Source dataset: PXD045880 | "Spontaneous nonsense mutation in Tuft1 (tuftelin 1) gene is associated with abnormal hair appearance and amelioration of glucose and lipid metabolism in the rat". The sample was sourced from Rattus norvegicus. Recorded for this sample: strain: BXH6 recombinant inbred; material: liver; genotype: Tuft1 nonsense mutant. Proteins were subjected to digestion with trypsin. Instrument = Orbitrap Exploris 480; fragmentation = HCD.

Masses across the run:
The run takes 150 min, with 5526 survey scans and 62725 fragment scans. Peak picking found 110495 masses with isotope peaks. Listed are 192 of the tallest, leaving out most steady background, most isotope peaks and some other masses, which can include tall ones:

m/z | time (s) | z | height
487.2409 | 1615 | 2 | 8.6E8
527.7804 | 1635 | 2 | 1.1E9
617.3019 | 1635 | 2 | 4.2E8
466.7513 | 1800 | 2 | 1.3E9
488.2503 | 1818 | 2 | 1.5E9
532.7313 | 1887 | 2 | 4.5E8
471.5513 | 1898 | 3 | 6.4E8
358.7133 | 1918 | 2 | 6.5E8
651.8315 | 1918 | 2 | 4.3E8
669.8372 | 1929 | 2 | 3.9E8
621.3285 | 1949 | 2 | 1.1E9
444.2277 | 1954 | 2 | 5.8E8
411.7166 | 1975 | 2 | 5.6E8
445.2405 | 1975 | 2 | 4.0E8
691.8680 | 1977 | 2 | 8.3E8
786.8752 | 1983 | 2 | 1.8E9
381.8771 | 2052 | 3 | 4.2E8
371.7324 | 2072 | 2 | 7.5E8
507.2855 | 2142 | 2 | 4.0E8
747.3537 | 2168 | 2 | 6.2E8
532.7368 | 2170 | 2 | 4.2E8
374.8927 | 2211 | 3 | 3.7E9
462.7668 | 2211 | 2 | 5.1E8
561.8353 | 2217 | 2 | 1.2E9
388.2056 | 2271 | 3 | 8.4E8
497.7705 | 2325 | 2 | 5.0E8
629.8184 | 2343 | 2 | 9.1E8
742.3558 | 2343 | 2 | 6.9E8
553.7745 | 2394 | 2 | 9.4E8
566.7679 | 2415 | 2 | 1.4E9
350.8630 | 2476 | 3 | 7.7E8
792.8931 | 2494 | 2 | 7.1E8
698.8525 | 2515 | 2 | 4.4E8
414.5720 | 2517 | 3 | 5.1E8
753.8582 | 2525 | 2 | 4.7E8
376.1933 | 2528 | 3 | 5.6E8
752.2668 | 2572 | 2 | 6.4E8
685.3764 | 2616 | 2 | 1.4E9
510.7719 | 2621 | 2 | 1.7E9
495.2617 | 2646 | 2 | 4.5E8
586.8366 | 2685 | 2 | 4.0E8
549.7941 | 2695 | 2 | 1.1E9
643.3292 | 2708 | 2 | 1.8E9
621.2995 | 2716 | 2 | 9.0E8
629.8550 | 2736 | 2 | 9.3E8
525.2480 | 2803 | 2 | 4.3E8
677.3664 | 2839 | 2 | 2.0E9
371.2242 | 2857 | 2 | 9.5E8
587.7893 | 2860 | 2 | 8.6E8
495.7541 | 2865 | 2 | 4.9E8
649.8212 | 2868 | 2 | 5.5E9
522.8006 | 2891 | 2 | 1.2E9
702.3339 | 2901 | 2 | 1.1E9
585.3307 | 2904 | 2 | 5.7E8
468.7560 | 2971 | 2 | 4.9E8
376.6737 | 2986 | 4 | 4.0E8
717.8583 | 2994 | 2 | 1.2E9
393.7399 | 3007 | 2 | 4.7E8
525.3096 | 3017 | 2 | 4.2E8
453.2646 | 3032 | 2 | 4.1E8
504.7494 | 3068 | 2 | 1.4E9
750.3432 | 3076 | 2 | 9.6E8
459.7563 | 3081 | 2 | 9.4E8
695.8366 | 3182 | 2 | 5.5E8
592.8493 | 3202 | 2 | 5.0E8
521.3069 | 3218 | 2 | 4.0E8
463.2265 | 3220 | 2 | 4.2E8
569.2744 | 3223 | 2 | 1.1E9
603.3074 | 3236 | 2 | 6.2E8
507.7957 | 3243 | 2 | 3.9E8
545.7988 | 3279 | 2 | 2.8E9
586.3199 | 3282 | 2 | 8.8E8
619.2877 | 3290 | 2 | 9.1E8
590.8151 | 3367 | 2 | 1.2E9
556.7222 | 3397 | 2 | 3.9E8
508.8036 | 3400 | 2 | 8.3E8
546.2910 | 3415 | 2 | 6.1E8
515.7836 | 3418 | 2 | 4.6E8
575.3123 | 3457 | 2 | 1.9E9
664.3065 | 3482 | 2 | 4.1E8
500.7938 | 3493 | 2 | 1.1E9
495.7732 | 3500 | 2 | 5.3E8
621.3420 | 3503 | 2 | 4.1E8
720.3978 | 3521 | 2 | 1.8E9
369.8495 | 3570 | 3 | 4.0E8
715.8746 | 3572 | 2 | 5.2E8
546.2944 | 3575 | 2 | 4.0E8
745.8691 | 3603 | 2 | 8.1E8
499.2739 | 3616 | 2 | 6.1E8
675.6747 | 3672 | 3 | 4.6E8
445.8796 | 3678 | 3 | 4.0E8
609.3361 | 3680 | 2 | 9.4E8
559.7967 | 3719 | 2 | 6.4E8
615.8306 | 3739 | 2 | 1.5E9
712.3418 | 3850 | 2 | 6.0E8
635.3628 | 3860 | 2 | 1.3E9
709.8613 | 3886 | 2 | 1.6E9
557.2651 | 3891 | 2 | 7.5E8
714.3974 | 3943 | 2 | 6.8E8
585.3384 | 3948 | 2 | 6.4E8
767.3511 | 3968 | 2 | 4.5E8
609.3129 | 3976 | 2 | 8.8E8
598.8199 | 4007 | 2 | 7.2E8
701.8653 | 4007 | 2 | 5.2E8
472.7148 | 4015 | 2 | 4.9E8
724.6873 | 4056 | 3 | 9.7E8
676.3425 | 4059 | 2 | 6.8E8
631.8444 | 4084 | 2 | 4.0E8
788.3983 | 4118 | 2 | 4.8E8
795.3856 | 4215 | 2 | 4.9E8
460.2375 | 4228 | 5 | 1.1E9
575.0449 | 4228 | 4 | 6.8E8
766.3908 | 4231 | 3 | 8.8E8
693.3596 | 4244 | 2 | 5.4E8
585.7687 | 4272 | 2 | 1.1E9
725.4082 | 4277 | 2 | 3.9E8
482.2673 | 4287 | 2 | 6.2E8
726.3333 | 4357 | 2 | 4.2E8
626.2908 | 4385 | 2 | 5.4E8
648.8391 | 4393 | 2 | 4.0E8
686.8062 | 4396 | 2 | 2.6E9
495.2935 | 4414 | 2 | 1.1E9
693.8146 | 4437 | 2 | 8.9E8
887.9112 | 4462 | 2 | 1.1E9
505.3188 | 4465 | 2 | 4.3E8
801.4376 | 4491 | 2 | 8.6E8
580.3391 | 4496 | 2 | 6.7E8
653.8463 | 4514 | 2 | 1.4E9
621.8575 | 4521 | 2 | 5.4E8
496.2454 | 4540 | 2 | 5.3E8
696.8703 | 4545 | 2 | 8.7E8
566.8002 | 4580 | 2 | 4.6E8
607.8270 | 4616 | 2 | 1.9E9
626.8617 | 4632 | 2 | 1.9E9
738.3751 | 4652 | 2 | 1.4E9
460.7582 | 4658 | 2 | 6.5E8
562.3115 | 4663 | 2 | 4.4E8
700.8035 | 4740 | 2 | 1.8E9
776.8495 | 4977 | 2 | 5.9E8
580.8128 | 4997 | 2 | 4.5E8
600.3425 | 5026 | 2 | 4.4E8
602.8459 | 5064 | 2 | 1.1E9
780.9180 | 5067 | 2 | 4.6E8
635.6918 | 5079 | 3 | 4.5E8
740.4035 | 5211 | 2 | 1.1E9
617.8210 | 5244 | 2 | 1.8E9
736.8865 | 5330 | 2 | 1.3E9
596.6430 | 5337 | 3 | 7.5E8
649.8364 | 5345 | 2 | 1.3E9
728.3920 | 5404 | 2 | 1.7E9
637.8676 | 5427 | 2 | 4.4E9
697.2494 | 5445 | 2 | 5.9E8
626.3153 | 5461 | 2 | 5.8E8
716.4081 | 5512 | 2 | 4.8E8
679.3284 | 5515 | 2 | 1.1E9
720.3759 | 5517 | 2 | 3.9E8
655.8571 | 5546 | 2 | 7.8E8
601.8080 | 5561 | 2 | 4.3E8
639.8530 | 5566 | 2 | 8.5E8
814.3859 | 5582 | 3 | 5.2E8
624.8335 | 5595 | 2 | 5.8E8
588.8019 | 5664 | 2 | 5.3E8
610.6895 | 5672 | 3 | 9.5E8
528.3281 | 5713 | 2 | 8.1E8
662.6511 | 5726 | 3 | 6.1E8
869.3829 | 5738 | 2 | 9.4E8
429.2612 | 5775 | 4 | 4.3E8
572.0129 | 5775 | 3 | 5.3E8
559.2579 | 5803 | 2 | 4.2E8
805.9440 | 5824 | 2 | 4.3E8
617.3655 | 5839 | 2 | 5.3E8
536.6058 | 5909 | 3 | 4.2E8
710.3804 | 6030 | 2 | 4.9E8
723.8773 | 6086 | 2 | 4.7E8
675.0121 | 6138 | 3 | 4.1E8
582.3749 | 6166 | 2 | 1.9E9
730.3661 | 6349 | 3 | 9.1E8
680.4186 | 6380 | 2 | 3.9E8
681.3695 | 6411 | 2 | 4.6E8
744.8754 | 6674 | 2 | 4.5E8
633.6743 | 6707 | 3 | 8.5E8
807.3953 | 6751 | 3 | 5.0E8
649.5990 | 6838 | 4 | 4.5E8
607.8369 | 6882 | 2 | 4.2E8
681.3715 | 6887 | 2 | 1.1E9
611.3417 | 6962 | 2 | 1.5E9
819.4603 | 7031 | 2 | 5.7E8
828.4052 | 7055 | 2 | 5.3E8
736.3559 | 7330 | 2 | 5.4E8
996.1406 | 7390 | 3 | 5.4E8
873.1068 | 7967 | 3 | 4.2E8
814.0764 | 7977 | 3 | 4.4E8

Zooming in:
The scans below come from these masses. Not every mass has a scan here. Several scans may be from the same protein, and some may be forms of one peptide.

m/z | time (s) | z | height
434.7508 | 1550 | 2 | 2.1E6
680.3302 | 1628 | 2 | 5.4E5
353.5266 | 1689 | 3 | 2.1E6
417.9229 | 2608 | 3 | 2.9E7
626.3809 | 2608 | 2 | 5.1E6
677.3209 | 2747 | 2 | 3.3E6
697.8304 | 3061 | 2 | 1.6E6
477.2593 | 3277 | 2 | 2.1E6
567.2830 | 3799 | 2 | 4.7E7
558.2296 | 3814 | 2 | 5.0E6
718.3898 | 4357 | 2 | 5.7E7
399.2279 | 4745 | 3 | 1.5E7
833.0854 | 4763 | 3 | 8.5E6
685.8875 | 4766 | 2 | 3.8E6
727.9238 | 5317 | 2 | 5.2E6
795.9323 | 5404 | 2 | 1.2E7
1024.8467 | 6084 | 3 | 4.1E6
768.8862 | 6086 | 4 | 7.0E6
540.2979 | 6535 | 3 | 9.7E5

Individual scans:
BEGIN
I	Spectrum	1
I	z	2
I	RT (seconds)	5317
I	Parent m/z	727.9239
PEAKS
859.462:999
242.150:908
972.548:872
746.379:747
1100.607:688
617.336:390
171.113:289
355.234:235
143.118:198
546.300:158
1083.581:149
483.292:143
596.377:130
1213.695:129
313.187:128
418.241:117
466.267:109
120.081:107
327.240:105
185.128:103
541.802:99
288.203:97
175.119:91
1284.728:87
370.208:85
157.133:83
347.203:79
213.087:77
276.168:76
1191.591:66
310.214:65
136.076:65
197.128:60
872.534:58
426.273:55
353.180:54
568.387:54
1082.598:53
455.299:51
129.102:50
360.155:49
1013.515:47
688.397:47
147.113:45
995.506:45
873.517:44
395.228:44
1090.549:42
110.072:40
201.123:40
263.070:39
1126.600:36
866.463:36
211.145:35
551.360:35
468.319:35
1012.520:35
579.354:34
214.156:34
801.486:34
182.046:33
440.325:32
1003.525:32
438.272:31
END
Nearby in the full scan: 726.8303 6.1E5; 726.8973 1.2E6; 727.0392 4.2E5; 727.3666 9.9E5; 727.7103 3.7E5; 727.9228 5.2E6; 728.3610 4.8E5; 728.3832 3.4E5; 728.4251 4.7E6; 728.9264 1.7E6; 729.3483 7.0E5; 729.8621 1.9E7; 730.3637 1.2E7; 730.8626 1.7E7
Identified fragments:
175.12  y1 +R
276.17  y2 +T
347.20  y3 +A
418.24  y4 +A
546.30  y5 +Q
617.34  y6 +A
746.38  y7 +E
859.46  y8 +L
972.55  y9 +L
1100.61  y10 +Q
1213.70  y11 +L
1284.73  y12 +A
171.11  b2 +GI
242.15  b3 +A
355.23  b4 +L
483.29  b5 +Q
596.38  b6 +L
1082.60  y10-H2O
1083.58  y10-NH3
541.80  y10-H2O^2+
466.27  b5-NH3
579.35  b6-NH3
143.12  a2
214.16  a3
327.24  a4
455.30  a5
157.13  int(IA-CO)
185.13  int(IA)
313.19  int(ALQ)
426.27  int(IALQ)
468.32  int(LQLL)
Putative peptide: GIALQLLEAQAATR (confidence 99%)
Protein: Epiplakin 1 (Eppk1, A0A8I6AHY5)

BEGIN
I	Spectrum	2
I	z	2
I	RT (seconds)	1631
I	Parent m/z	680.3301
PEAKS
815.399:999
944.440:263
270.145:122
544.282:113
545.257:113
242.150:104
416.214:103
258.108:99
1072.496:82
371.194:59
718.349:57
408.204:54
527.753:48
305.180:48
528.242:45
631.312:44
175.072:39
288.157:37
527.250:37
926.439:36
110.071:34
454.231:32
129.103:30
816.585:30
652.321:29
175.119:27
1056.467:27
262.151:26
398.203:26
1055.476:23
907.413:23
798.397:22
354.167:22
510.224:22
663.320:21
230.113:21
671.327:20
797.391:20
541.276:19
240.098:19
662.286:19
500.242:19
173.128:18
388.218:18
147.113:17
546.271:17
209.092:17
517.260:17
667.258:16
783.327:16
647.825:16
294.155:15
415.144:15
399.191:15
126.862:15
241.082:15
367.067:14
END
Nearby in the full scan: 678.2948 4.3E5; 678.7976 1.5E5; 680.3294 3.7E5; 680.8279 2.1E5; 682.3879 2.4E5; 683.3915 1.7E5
Identified fragments:
175.12  y1 +R
262.15  y2 +S
544.28  y5 +PGQ
631.31  y6 +S
718.35  y7 +S
815.40  y8 +P
408.20  y8^2+
944.44  y9 +E
1072.50  y10 +Q
175.07  b2 +SS
288.16  b3 +L
416.21  b4 +Q
545.26  b5 +E
797.39  y8-H2O
926.44  y9-H2O
1055.48  y10-NH3
527.75  y10-H2O^2+
528.24  y10-NH3^2+
270.15  b3-H2O
398.20  b4-H2O
399.19  b4-NH3
527.25  b5-H2O
388.22  a4
517.26  a5
671.33  prec-H2O^2+
230.11  int(QE-CO)
240.10  int(QE-H2O)
242.15  int(LQ)
258.11  int(QE)
371.19  int(LQE)
Putative peptide: SSLQEPSSPGQSR (confidence 99%)
Protein: TATA element modulatory factor 1 (Tmf1, A0A0G2JZ48)

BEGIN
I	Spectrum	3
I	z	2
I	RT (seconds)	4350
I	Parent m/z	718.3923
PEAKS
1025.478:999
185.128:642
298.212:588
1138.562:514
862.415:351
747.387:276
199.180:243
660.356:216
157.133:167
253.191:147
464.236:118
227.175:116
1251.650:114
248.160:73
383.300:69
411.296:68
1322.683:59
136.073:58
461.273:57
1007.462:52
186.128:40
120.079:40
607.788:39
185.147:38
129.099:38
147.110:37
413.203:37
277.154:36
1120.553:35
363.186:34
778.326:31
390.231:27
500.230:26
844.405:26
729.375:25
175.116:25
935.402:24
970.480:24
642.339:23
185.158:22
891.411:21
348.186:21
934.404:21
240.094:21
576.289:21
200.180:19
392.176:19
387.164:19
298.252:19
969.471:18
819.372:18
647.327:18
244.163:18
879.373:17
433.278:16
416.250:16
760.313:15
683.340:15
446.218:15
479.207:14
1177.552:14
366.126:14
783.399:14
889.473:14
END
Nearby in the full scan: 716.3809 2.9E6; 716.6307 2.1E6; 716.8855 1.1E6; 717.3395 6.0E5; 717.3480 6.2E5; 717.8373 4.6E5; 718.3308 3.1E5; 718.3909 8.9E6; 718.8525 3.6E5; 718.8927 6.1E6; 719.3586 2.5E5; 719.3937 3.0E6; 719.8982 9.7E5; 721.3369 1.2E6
Identified fragments:
248.16  y2 +TK
363.19  y3 +D
464.24  y4 +T
660.36  y6 +PV
747.39  y7 +S
862.42  y8 +D
1025.48  y9 +Y
1138.56  y10 +I
1251.65  y11 +I
1322.68  y12 +A
185.13  b2 +IA
298.21  b3 +I
411.30  b4 +I
642.34  y6-H2O
729.38  y7-H2O
844.41  y8-H2O
1007.46  y9-H2O
1120.55  y10-H2O
157.13  a2
383.30  a4
199.18  int(II-CO)
227.18  int(II)
277.15  int(IY)
413.20  int(PVTD)
461.27  int(AIIY)
136.07  immonium Y
Putative peptide: IAIIYDSPVTDTK (confidence 99%)
Protein: Acyl-CoA synthetase short-chain family member 3, mitochondrial (Acss3, A0A0G2K047)

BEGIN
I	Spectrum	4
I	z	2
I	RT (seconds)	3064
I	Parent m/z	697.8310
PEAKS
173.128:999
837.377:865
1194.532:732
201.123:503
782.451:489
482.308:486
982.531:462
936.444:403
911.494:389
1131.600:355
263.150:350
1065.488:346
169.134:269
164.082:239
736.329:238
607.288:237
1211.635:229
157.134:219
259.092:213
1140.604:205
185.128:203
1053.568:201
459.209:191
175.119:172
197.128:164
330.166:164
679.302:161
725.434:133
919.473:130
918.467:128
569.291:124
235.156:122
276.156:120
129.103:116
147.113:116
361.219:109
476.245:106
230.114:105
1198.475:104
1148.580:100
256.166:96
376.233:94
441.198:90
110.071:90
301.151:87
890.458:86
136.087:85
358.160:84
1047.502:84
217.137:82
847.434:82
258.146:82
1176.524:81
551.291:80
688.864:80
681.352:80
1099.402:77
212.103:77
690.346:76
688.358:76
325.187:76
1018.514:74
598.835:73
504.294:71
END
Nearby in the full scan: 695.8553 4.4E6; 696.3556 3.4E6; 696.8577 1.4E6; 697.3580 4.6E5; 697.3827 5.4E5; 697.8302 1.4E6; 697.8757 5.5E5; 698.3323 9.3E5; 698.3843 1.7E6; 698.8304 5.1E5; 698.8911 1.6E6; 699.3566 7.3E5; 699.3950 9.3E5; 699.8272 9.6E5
Identified fragments:
175.12  y1 +R
361.22  y3 +SV
476.25  y4 +D
607.29  y5 +M
736.33  y6 +E
837.38  y7 +T
936.44  y8 +V
1065.49  y9 +E
1194.53  y10 +E
201.12  b2 +TV
330.17  b3 +E
459.21  b4 +E
1176.52  y10-H2O
441.20  b4-H2O
173.13  a2
259.09  int(EE)
358.16  int(VEE)
Putative peptide: TVEEVTEMDSVR (confidence 99%)
Protein: Epiplakin 1 (Eppk1, A0A8I6AHY5)
Looks chimeric with: AIASAAEGGSVPPIR (2+), giving b2 185.13, b3 256.17, y4 482.31, y7 725.43, y8 782.45, y9 911.49, y10 982.53, y11 1053.57, y12 1140.60, y13 1211.64

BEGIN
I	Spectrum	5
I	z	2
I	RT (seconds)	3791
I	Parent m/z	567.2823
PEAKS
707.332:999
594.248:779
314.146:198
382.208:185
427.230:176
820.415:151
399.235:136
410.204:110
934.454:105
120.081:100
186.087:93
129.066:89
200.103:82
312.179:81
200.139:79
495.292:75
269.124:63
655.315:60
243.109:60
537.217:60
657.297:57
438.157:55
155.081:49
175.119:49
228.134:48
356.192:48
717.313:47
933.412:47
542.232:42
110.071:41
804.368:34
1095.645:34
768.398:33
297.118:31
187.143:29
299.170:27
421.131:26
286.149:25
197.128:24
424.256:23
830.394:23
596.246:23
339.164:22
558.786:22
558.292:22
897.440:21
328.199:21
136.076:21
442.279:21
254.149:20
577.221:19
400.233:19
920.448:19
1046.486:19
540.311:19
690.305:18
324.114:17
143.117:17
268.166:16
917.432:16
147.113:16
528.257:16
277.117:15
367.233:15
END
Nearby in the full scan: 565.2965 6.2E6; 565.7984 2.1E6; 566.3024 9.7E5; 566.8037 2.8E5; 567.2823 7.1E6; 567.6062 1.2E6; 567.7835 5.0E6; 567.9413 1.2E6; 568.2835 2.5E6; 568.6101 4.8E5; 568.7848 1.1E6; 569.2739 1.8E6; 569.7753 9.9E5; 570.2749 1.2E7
Identified fragments:
175.12  y1 +R
324.11  y2 +C[+45.9877]
438.16  y3 +N
594.25  y5 +GV
707.33  y6 +I
820.42  y7 +I
934.45  y8 +N
129.07  b2 +AG
200.10  b3 +A
314.15  b4 +N
427.23  b5 +I
540.31  b6 +I
421.13  y3-NH3
577.22  y5-NH3
690.31  y6-NH3
917.43  y8-NH3
297.12  b4-NH3
410.20  b5-NH3
286.15  a4
399.24  a5
186.09  int(AN)
200.14  int(NI-CO)
228.13  int(NI)
243.11  int(GAN)
299.17  int(ANI)
356.19  int(GANI)
Putative peptide: AGANIIGVNC[+45.9877]R (confidence 99%)
Protein: S-methylmethionine--homocysteine S-methyltransferase BHMT2 (Bhmt2, Q68FT5)

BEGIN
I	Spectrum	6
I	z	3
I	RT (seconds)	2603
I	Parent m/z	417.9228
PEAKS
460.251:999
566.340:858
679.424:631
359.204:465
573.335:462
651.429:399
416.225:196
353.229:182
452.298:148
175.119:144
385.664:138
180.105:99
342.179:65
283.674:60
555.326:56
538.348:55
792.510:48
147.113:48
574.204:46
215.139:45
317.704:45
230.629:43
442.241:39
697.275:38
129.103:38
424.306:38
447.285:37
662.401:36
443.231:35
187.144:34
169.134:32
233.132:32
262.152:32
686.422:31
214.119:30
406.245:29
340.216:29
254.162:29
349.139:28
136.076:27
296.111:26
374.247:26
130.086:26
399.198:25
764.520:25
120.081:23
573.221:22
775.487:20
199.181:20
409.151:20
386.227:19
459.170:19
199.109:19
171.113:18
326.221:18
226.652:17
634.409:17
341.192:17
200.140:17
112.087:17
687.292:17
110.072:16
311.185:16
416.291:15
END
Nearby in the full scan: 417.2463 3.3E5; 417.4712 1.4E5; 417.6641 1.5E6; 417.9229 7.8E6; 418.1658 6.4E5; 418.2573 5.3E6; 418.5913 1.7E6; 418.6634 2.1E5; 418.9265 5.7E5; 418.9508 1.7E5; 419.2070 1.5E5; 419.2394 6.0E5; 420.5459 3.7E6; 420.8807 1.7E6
Identified fragments:
175.12  y1 +R
262.15  y2 +S
359.20  y3 +P
180.11  y3^2+
460.25  y4 +T
230.63  y4^2+
573.34  y5 +I
686.42  y6 +I
254.16  b2 +RP
353.23  b3 +V
452.30  b4 +V
226.65  b4^2+
566.34  b5 +N
283.67  b5^2+
679.42  b6 +I
340.22  b6^2+
792.51  b7 +I
447.29  b8^2+ +T
341.19  y3-H2O
342.18  y3-NH3
442.24  y4-H2O
555.33  y5-H2O
662.40  b6-NH3
775.49  b7-NH3
424.31  a4
538.35  a5
651.43  a6
171.11  int(TP-CO)
187.14  int(IT-CO)
199.11  int(TP)
214.12  int(VN)
215.14  int(IT)
112.09  immonium R-NH3
Putative peptide: RPVVNIITPSR (confidence 99%)
Protein: Kynureninase (Kynu, P70712)

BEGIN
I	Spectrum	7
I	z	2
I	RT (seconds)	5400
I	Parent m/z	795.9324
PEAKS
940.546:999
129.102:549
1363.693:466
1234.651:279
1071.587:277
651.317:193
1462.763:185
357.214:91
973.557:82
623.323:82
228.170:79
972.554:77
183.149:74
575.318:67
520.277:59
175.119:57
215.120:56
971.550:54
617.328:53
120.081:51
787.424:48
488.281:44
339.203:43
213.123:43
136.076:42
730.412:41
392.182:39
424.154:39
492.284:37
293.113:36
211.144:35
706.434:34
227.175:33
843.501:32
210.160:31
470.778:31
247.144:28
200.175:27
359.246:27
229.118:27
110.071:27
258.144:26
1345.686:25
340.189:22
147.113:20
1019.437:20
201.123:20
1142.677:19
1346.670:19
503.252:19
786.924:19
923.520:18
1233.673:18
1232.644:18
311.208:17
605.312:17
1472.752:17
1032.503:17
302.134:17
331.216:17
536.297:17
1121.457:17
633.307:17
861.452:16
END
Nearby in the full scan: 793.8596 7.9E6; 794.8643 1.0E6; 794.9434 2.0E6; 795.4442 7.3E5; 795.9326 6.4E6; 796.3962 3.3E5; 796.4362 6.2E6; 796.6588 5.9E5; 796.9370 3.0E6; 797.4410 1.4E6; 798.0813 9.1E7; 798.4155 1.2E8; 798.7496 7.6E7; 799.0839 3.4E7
Identified fragments:
175.12  y1 +R
488.28  y4 +EAL
617.33  y5 +E
730.41  y6 +L
843.50  y7 +L
940.55  y8 +P
470.78  y8^2+
1071.59  y9 +M
536.30  y9^2+
1234.65  y10 +Y
1363.69  y11 +E
1462.76  y12 +V
228.17  b2 +KV
357.21  b3 +E
520.28  b4 +Y
651.32  b5 +M
861.45  b7 +PL
923.52  y8-NH3
1345.69  y11-H2O
1346.67  y11-NH3
210.16  b2-H2O
211.14  b2-NH3
339.20  b3-H2O
340.19  b3-NH3
503.25  b4-NH3
633.31  b5-H2O
200.18  a2
492.28  a4
623.32  a5
786.92  prec-H2O^2+
787.42  prec-NH3^2+
201.12  int(VE-CO)
227.18  int(LL)
229.12  int(VE)
293.11  int(EY)
392.18  int(VEY)
424.15  int(EYM)
136.08  immonium Y
Putative peptide: KVEYMPLLEEALR (confidence 99%)
Protein: Acyl-CoA synthetase short-chain family member 3, mitochondrial (Acss3, A0A0G2K047)

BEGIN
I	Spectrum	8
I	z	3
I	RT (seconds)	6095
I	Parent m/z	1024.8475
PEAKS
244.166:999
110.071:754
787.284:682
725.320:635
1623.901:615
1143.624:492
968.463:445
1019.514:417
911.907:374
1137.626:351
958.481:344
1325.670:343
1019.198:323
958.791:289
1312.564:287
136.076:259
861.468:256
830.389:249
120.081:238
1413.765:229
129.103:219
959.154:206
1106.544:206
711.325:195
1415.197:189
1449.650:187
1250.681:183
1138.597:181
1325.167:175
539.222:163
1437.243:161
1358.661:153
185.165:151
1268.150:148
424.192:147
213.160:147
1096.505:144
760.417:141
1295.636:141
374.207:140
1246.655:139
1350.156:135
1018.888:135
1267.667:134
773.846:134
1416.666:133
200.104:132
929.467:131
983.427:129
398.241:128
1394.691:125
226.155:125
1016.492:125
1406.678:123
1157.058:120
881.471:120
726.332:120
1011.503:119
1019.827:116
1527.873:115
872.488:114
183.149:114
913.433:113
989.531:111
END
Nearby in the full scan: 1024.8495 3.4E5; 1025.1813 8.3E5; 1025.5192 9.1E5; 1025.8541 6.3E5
Identified fragments:
244.17  y2 +PK
760.42  y8
861.47  y9 +T
1137.63  y11 +LY
1250.68  y12 +I
1413.77  y13 +Y
1623.90  y15 +PL
1143.62  y21^2+
1267.67  y23^2+ +C[+45.9877]V
1325.17  y24^2+ +D
929.47  y25^3+ +H
1437.24  y26^2+ +S
958.48  y26^3+
200.10  b2 +AQ
424.19  b4 +SH
539.22  b5 +D
787.28  b7 +C[+45.9877]V
983.43  b9 +PV
1096.51  b10 +L
1312.56  b12 +SE
1449.65  b13 +H
725.32  b13^2+
773.85  b14^2+ +P
830.39  b15^2+ +L
911.91  b16^2+ +Y
968.46  b17^2+ +I
1106.54  b19^2+ +LY
1157.06  b20^2+ +T
1358.66  b25^2+
1415.20  b26^2+ +L
129.10  y1-H2O
226.16  y2-H2O
1016.49  b18-NH3^2+
1406.68  b26-NH3^2+
185.17  int(VL-CO)
213.16  int(VL)
374.21  int(PLY)
110.07  immonium H
136.08  immonium Y
1325.67  y24^2+ isotope
Putative peptide: AQSHDC[+45.9877]VPVLSEHPLYILYTSGTTGLPK (confidence 99%)
Protein: Acyl-CoA synthetase short-chain family member 3, mitochondrial (Acss3, A0A0G2K047)

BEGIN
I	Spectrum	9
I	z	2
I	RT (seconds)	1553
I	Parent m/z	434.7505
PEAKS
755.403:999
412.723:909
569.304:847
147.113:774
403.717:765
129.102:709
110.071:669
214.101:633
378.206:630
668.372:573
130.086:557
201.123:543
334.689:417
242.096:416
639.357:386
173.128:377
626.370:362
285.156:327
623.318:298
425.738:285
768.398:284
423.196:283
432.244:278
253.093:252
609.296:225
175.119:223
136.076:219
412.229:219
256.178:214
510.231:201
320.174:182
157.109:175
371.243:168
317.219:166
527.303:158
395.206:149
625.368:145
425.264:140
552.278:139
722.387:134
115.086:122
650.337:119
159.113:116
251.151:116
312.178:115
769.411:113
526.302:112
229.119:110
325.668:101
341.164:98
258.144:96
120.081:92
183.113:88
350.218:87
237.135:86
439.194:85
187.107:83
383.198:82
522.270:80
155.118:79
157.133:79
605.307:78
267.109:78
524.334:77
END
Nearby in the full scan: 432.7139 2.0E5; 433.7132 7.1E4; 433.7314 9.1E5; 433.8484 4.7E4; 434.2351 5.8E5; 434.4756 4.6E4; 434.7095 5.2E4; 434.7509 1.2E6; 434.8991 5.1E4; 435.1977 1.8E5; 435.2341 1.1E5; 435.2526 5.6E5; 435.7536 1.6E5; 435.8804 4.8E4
Identified fragments:
147.11  y1 +K
317.22  y3 +AV
432.24  y4 +D
569.30  y5 +H
285.16  y5^2+
668.37  y6 +V
334.69  y6^2+
755.40  y7 +S
378.21  y7^2+
201.12  b2 +LS
552.28  b5 +VHD
623.32  b6 +A
722.39  b7 +V
129.10  y1-H2O
130.09  y1-NH3
183.11  b2-H2O
605.31  b6-H2O
173.13  a2
425.74  prec-H2O^2+
159.11  int(SV-CO)
187.11  int(SV)
237.14  int(VH)
253.09  int(HD)
423.20  int(VHDA)
439.19  int(SVHD)
110.07  immonium H
Putative peptide: LSVHDAVK (confidence 99%)
Protein: Epiplakin 1 (Eppk1, A0A8I6AHY5)

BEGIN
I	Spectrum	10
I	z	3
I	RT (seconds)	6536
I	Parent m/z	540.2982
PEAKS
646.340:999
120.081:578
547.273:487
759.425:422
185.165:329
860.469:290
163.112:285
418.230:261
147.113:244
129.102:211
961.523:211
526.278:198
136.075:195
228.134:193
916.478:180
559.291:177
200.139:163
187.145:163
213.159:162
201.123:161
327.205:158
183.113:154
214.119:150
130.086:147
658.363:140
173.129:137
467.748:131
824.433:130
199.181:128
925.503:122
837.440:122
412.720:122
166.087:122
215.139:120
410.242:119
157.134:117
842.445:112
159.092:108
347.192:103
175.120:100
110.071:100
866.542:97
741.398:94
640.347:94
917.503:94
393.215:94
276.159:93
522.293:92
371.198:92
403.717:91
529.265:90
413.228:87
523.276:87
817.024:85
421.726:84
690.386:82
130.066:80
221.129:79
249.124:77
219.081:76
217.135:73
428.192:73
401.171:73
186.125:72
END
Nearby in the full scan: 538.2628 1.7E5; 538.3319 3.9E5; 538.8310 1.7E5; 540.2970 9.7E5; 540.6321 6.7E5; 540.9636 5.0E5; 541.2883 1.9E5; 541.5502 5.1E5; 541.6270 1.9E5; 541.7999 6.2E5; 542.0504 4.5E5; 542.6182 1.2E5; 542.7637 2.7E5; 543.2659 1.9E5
Identified fragments:
147.11  y1 +K
276.16  y2 +E
347.19  y3 +A
418.23  y4 +A
547.27  y5 +E
646.34  y6 +V
759.43  y7 +L
961.52  y9 +TT
228.13  b2 +QV
559.29  b5 +ISM
658.36  b6 +V
129.10  y1-H2O
130.09  y1-NH3
130.07  y2-NH3^2+
529.27  y5-H2O
410.24  b4-H2O
640.35  b6-H2O
741.40  b7-H2O
842.45  b8-H2O
200.14  a2
173.13  int(IS-CO)
183.11  int(IS-H2O)
185.17  int(VI-CO)
187.15  int(TL-CO)
201.12  int(IS)
213.16  int(VI)
215.14  int(TL)
219.08  int(SM)
Putative peptide: QVISMVTTLVEAAEK (confidence 99%)
Protein: Epiplakin 1 (Eppk1, A0A8I6AHY5)

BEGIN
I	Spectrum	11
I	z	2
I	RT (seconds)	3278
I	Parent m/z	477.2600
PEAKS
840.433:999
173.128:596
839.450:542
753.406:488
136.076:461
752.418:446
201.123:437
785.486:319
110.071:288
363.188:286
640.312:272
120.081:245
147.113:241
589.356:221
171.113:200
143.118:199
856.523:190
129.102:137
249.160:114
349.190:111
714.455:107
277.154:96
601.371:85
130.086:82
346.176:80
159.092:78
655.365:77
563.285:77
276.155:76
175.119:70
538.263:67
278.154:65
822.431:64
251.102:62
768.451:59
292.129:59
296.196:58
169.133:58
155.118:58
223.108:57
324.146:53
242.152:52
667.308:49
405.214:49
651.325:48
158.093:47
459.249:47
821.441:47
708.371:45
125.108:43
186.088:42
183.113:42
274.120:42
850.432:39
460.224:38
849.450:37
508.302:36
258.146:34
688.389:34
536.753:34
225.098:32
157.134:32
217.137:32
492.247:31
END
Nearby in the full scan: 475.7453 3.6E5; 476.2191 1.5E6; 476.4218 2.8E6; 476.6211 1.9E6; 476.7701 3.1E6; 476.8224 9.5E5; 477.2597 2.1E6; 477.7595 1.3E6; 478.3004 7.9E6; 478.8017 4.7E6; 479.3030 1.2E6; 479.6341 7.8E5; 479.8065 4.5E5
Identified fragments:
147.11  y1 +K
278.15  y2 +M
349.19  y3 +A
640.31  y5 +YQ
840.43  y7 +SL
201.12  b2 +IS
129.10  y1-H2O
130.09  y1-NH3
460.22  y4-NH3
183.11  b2-H2O
296.20  b3-H2O
173.13  a2
249.16  int(LY-CO)
277.15  int(LY)
292.13  int(YQ)
405.21  int(LYQ)
492.25  int(SLYQ)
136.08  immonium Y
Putative peptide: ISLYQAMK (confidence 99%)
Protein: Epiplakin 1 (Eppk1, A0A8I6AHY5)

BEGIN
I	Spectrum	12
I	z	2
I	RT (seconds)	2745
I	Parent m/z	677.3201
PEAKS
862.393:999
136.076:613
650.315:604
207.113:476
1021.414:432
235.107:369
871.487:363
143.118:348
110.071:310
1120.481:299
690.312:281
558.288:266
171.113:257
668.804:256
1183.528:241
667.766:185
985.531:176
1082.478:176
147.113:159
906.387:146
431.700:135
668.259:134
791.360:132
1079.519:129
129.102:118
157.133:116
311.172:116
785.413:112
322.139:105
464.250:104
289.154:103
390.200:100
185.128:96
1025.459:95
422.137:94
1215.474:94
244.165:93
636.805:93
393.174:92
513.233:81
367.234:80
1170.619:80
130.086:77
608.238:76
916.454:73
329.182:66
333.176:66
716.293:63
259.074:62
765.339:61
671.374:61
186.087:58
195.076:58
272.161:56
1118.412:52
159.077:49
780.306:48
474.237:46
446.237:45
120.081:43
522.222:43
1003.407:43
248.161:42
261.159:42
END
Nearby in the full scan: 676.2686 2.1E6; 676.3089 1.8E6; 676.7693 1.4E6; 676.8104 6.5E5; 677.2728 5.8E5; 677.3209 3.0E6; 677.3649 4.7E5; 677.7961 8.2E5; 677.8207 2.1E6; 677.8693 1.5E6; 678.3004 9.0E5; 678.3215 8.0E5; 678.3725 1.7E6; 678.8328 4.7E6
Identified fragments:
147.11  y1 +K
333.18  y3 +GE
390.20  y4 +G
650.32  y6 +PY
765.34  y7 +D
862.39  y8 +P
431.70  y8^2+
1025.46  y9 +Y
513.23  y9^2+
1082.48  y10 +G
1183.53  y11 +T
171.11  b2 +AV
272.16  b3 +T
329.18  b4 +G
129.10  y1-H2O
130.09  y1-NH3
311.17  b4-H2O
474.24  b5-H2O
143.12  a2
244.17  a3
668.80  prec-NH3^2+
159.08  int(TG)
322.14  int(TGY)
136.08  immonium Y
Putative peptide: AVTGYPDPYGGEK (confidence 99%)
Protein: Epiplakin 1 (Eppk1, A0A8I6AHY5)
Looks chimeric with: AYVDDTPADEMK (2+), giving b2 235.11, y4 522.22, y6 690.31, y7 791.36, y8 906.39, y9 1021.41, y10 1120.48

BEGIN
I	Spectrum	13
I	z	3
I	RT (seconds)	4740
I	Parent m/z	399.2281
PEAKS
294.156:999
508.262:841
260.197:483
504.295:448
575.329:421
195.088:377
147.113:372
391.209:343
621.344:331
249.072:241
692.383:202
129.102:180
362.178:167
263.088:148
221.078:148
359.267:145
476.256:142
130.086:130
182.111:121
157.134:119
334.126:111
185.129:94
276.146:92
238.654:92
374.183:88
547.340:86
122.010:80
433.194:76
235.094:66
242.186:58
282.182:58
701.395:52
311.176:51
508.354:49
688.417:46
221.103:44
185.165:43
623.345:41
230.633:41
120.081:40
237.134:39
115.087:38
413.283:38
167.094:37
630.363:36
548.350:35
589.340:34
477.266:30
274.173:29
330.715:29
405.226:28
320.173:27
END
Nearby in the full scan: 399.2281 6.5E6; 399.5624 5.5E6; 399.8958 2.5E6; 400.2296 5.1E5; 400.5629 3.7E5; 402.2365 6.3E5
Identified fragments:
147.11  y1 +K
260.20  y2 +L
359.27  y3 +V
508.26  y4 +C[+45.9877]
621.34  y5 +L
311.18  y5^2+
692.38  y6 +A
195.09  b2 +GH
294.16  b3 +V
391.21  b4 +P
504.30  b5 +L
575.33  b6 +A
688.42  b7 +L
129.10  y1-H2O
130.09  y1-NH3
242.19  y2-H2O
276.15  b3-H2O
167.09  a2
157.13  int(LA-CO)
185.13  int(LA)
221.08  int(C[+45.9877]V-CO)
235.09  int(LC[+45.9877]-CO)
237.13  int(HV)
249.07  int(C[+45.9877]V)
263.09  int(LC[+45.9877])
282.18  int(PLA)
334.13  int(ALC[+45.9877])
433.19  int(ALC[+45.9877]V)
Putative peptide: GHVPLALC[+45.9877]VLK (confidence 99%)
Protein: Acyl-CoA synthetase short-chain family member 3, mitochondrial (Acss3, A0A0G2K047)

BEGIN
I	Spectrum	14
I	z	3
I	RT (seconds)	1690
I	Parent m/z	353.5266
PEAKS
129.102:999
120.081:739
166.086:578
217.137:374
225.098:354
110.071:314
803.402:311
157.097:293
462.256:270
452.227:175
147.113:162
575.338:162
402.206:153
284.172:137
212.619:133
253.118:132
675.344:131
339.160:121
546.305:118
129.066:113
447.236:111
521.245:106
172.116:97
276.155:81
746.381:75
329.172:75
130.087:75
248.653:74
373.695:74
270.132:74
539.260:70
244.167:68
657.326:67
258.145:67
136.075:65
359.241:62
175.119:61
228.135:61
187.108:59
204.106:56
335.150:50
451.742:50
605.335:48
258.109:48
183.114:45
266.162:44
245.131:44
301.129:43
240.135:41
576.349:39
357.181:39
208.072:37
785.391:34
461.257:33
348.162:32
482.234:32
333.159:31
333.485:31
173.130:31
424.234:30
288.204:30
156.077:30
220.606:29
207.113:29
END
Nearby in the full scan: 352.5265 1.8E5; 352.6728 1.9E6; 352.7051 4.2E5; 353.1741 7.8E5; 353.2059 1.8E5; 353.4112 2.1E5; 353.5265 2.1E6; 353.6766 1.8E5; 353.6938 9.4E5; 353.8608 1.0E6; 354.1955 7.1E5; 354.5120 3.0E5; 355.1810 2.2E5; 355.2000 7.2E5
Identified fragments:
147.11  y1 +K
284.17  y2 +H
447.24  y3 +Y
546.31  y4 +V
675.34  y5 +E
746.38  y6 +A
373.70  y6^2+
803.40  y7 +G
402.21  y7^2+
451.74  y8^2+ +V
157.10  b2 +GV
130.09  y1-NH3
266.16  y2-H2O
657.33  y5-H2O
329.17  y5-H2O^2+
785.39  y7-H2O
129.10  a2
228.14  int(VGA)
258.11  int(GAE)
110.07  immonium H
136.08  immonium Y
Putative peptide: GVVGAEVYHK (confidence 99%)
Protein: Epiplakin 1 (Eppk1, A0A8I6AHY5)

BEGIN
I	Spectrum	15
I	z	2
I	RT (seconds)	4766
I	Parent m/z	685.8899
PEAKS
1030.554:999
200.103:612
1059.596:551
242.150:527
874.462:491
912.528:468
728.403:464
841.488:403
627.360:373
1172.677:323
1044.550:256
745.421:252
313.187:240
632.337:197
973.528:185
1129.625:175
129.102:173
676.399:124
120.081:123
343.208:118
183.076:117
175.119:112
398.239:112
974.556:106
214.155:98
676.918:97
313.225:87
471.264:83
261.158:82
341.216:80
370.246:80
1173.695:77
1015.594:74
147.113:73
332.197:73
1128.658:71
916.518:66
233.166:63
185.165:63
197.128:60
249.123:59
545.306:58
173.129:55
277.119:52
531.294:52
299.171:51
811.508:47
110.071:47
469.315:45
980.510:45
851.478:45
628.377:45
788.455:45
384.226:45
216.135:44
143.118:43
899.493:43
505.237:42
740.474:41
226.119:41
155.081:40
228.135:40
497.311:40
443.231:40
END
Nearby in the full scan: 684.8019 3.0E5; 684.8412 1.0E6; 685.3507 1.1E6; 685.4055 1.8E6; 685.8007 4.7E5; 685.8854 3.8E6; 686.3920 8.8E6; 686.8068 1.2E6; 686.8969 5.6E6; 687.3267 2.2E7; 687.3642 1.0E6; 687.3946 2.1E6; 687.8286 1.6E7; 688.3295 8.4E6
Identified fragments:
175.12  y1 +R
545.31  y4 +EQL
632.34  y5 +S
745.42  y6 +L
874.46  y7 +E
973.53  y8 +V
1030.55  y9 +G
1129.63  y10 +V
242.15  b3 +AGL
341.22  b4 +V
398.24  b5 +G
497.31  b6 +V
214.16  a3
313.23  a4
370.25  a5
469.32  a6
Putative peptide: AGLVGVELSEQLR (confidence 99%)
Protein: Epiplakin 1 (Eppk1, A0A8I6AHY5)

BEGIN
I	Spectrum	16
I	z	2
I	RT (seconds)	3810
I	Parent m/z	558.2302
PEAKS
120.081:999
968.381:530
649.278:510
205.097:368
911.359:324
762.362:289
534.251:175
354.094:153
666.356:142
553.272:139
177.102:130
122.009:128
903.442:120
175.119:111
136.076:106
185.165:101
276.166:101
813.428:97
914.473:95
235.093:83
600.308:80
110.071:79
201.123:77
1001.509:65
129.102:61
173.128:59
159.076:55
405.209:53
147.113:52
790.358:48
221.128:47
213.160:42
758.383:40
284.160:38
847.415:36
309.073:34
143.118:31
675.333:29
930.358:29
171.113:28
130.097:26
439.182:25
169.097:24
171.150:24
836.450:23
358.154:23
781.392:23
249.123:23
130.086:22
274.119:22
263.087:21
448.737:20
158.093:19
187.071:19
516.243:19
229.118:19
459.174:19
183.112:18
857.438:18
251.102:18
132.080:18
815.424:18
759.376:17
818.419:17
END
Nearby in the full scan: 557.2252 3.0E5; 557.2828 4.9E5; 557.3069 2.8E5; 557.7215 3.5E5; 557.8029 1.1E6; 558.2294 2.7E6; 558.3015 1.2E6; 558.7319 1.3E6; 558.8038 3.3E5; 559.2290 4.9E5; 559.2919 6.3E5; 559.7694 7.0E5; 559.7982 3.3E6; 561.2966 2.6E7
Identified fragments:
175.12  y1 +R
276.17  y2 +T
405.21  y3 +E
534.25  y4 +E
649.28  y5 +D
762.36  y6 +L
911.36  y7 +C[+45.9877]
968.38  y8 +G
205.10  b2 +FG
354.09  b3 +C[+45.9877]
158.09  y1-NH3
516.24  y4-H2O
177.10  a2
201.12  int(LD-CO)
229.12  int(LD)
235.09  int(C[+45.9877]L-CO)
263.09  int(C[+45.9877]L)
120.08  immonium F
Putative peptide: FGC[+45.9877]LDEETR (confidence 99%)
Protein: Epiplakin 1 (Eppk1, A0A8I6AHY5)

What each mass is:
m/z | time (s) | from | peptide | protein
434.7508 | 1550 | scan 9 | LSVHDAVK | Eppk1
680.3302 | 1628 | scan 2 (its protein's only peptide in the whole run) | SSLQEPSSPGQSR | Tmf1 (rests on one peptide)
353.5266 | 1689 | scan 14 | GVVGAEVYHK | Eppk1
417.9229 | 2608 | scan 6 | RPVVNIITPSR | Kynu
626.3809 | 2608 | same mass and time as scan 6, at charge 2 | RPVVNIITPSR | Kynu
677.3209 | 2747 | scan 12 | AVTGYPDPYGGEK | Eppk1
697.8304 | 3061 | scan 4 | TVEEVTEMDSVR | Eppk1
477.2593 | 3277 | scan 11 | ISLYQAMK | Eppk1
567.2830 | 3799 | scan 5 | AGANIIGVNC[+45.9877]R | Bhmt2
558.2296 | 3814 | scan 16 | FGC[+45.9877]LDEETR | Eppk1
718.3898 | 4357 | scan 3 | IAIIYDSPVTDTK | Acss3
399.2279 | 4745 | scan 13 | GHVPLALC[+45.9877]VLK | Acss3
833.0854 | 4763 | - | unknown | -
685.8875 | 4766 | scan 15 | AGLVGVELSEQLR | Eppk1
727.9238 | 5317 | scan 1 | GIALQLLEAQAATR | Eppk1
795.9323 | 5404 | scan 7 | KVEYMPLLEEALR | Acss3
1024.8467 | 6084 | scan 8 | AQSHDC[+45.9877]VPVLSEHPLYILYTSGTTGLPK | Acss3
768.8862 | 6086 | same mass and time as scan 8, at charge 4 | AQSHDC[+45.9877]VPVLSEHPLYILYTSGTTGLPK | Acss3
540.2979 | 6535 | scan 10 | QVISMVTTLVEAAEK | Eppk1

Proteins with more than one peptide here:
- Scans 1, 4, 9, 10, 11, 12, 14, 15 and 16: 9 peptides of Epiplakin 1 (Eppk1, A0A8I6AHY5). These scans cover residues 125-137, 320-333, 428-436, 952-959, 999-1008, 1306-1326, 1508-1522 and 1561-1572 of its 4488 residues.
- Scans 3, 7, 8 and 13: 4 peptides of Acyl-CoA synthetase short-chain family member 3, mitochondrial (Acss3, A0A0G2K047). These scans cover residues 125-137, 227-239, 276-303 and 591-601 of its 683 residues.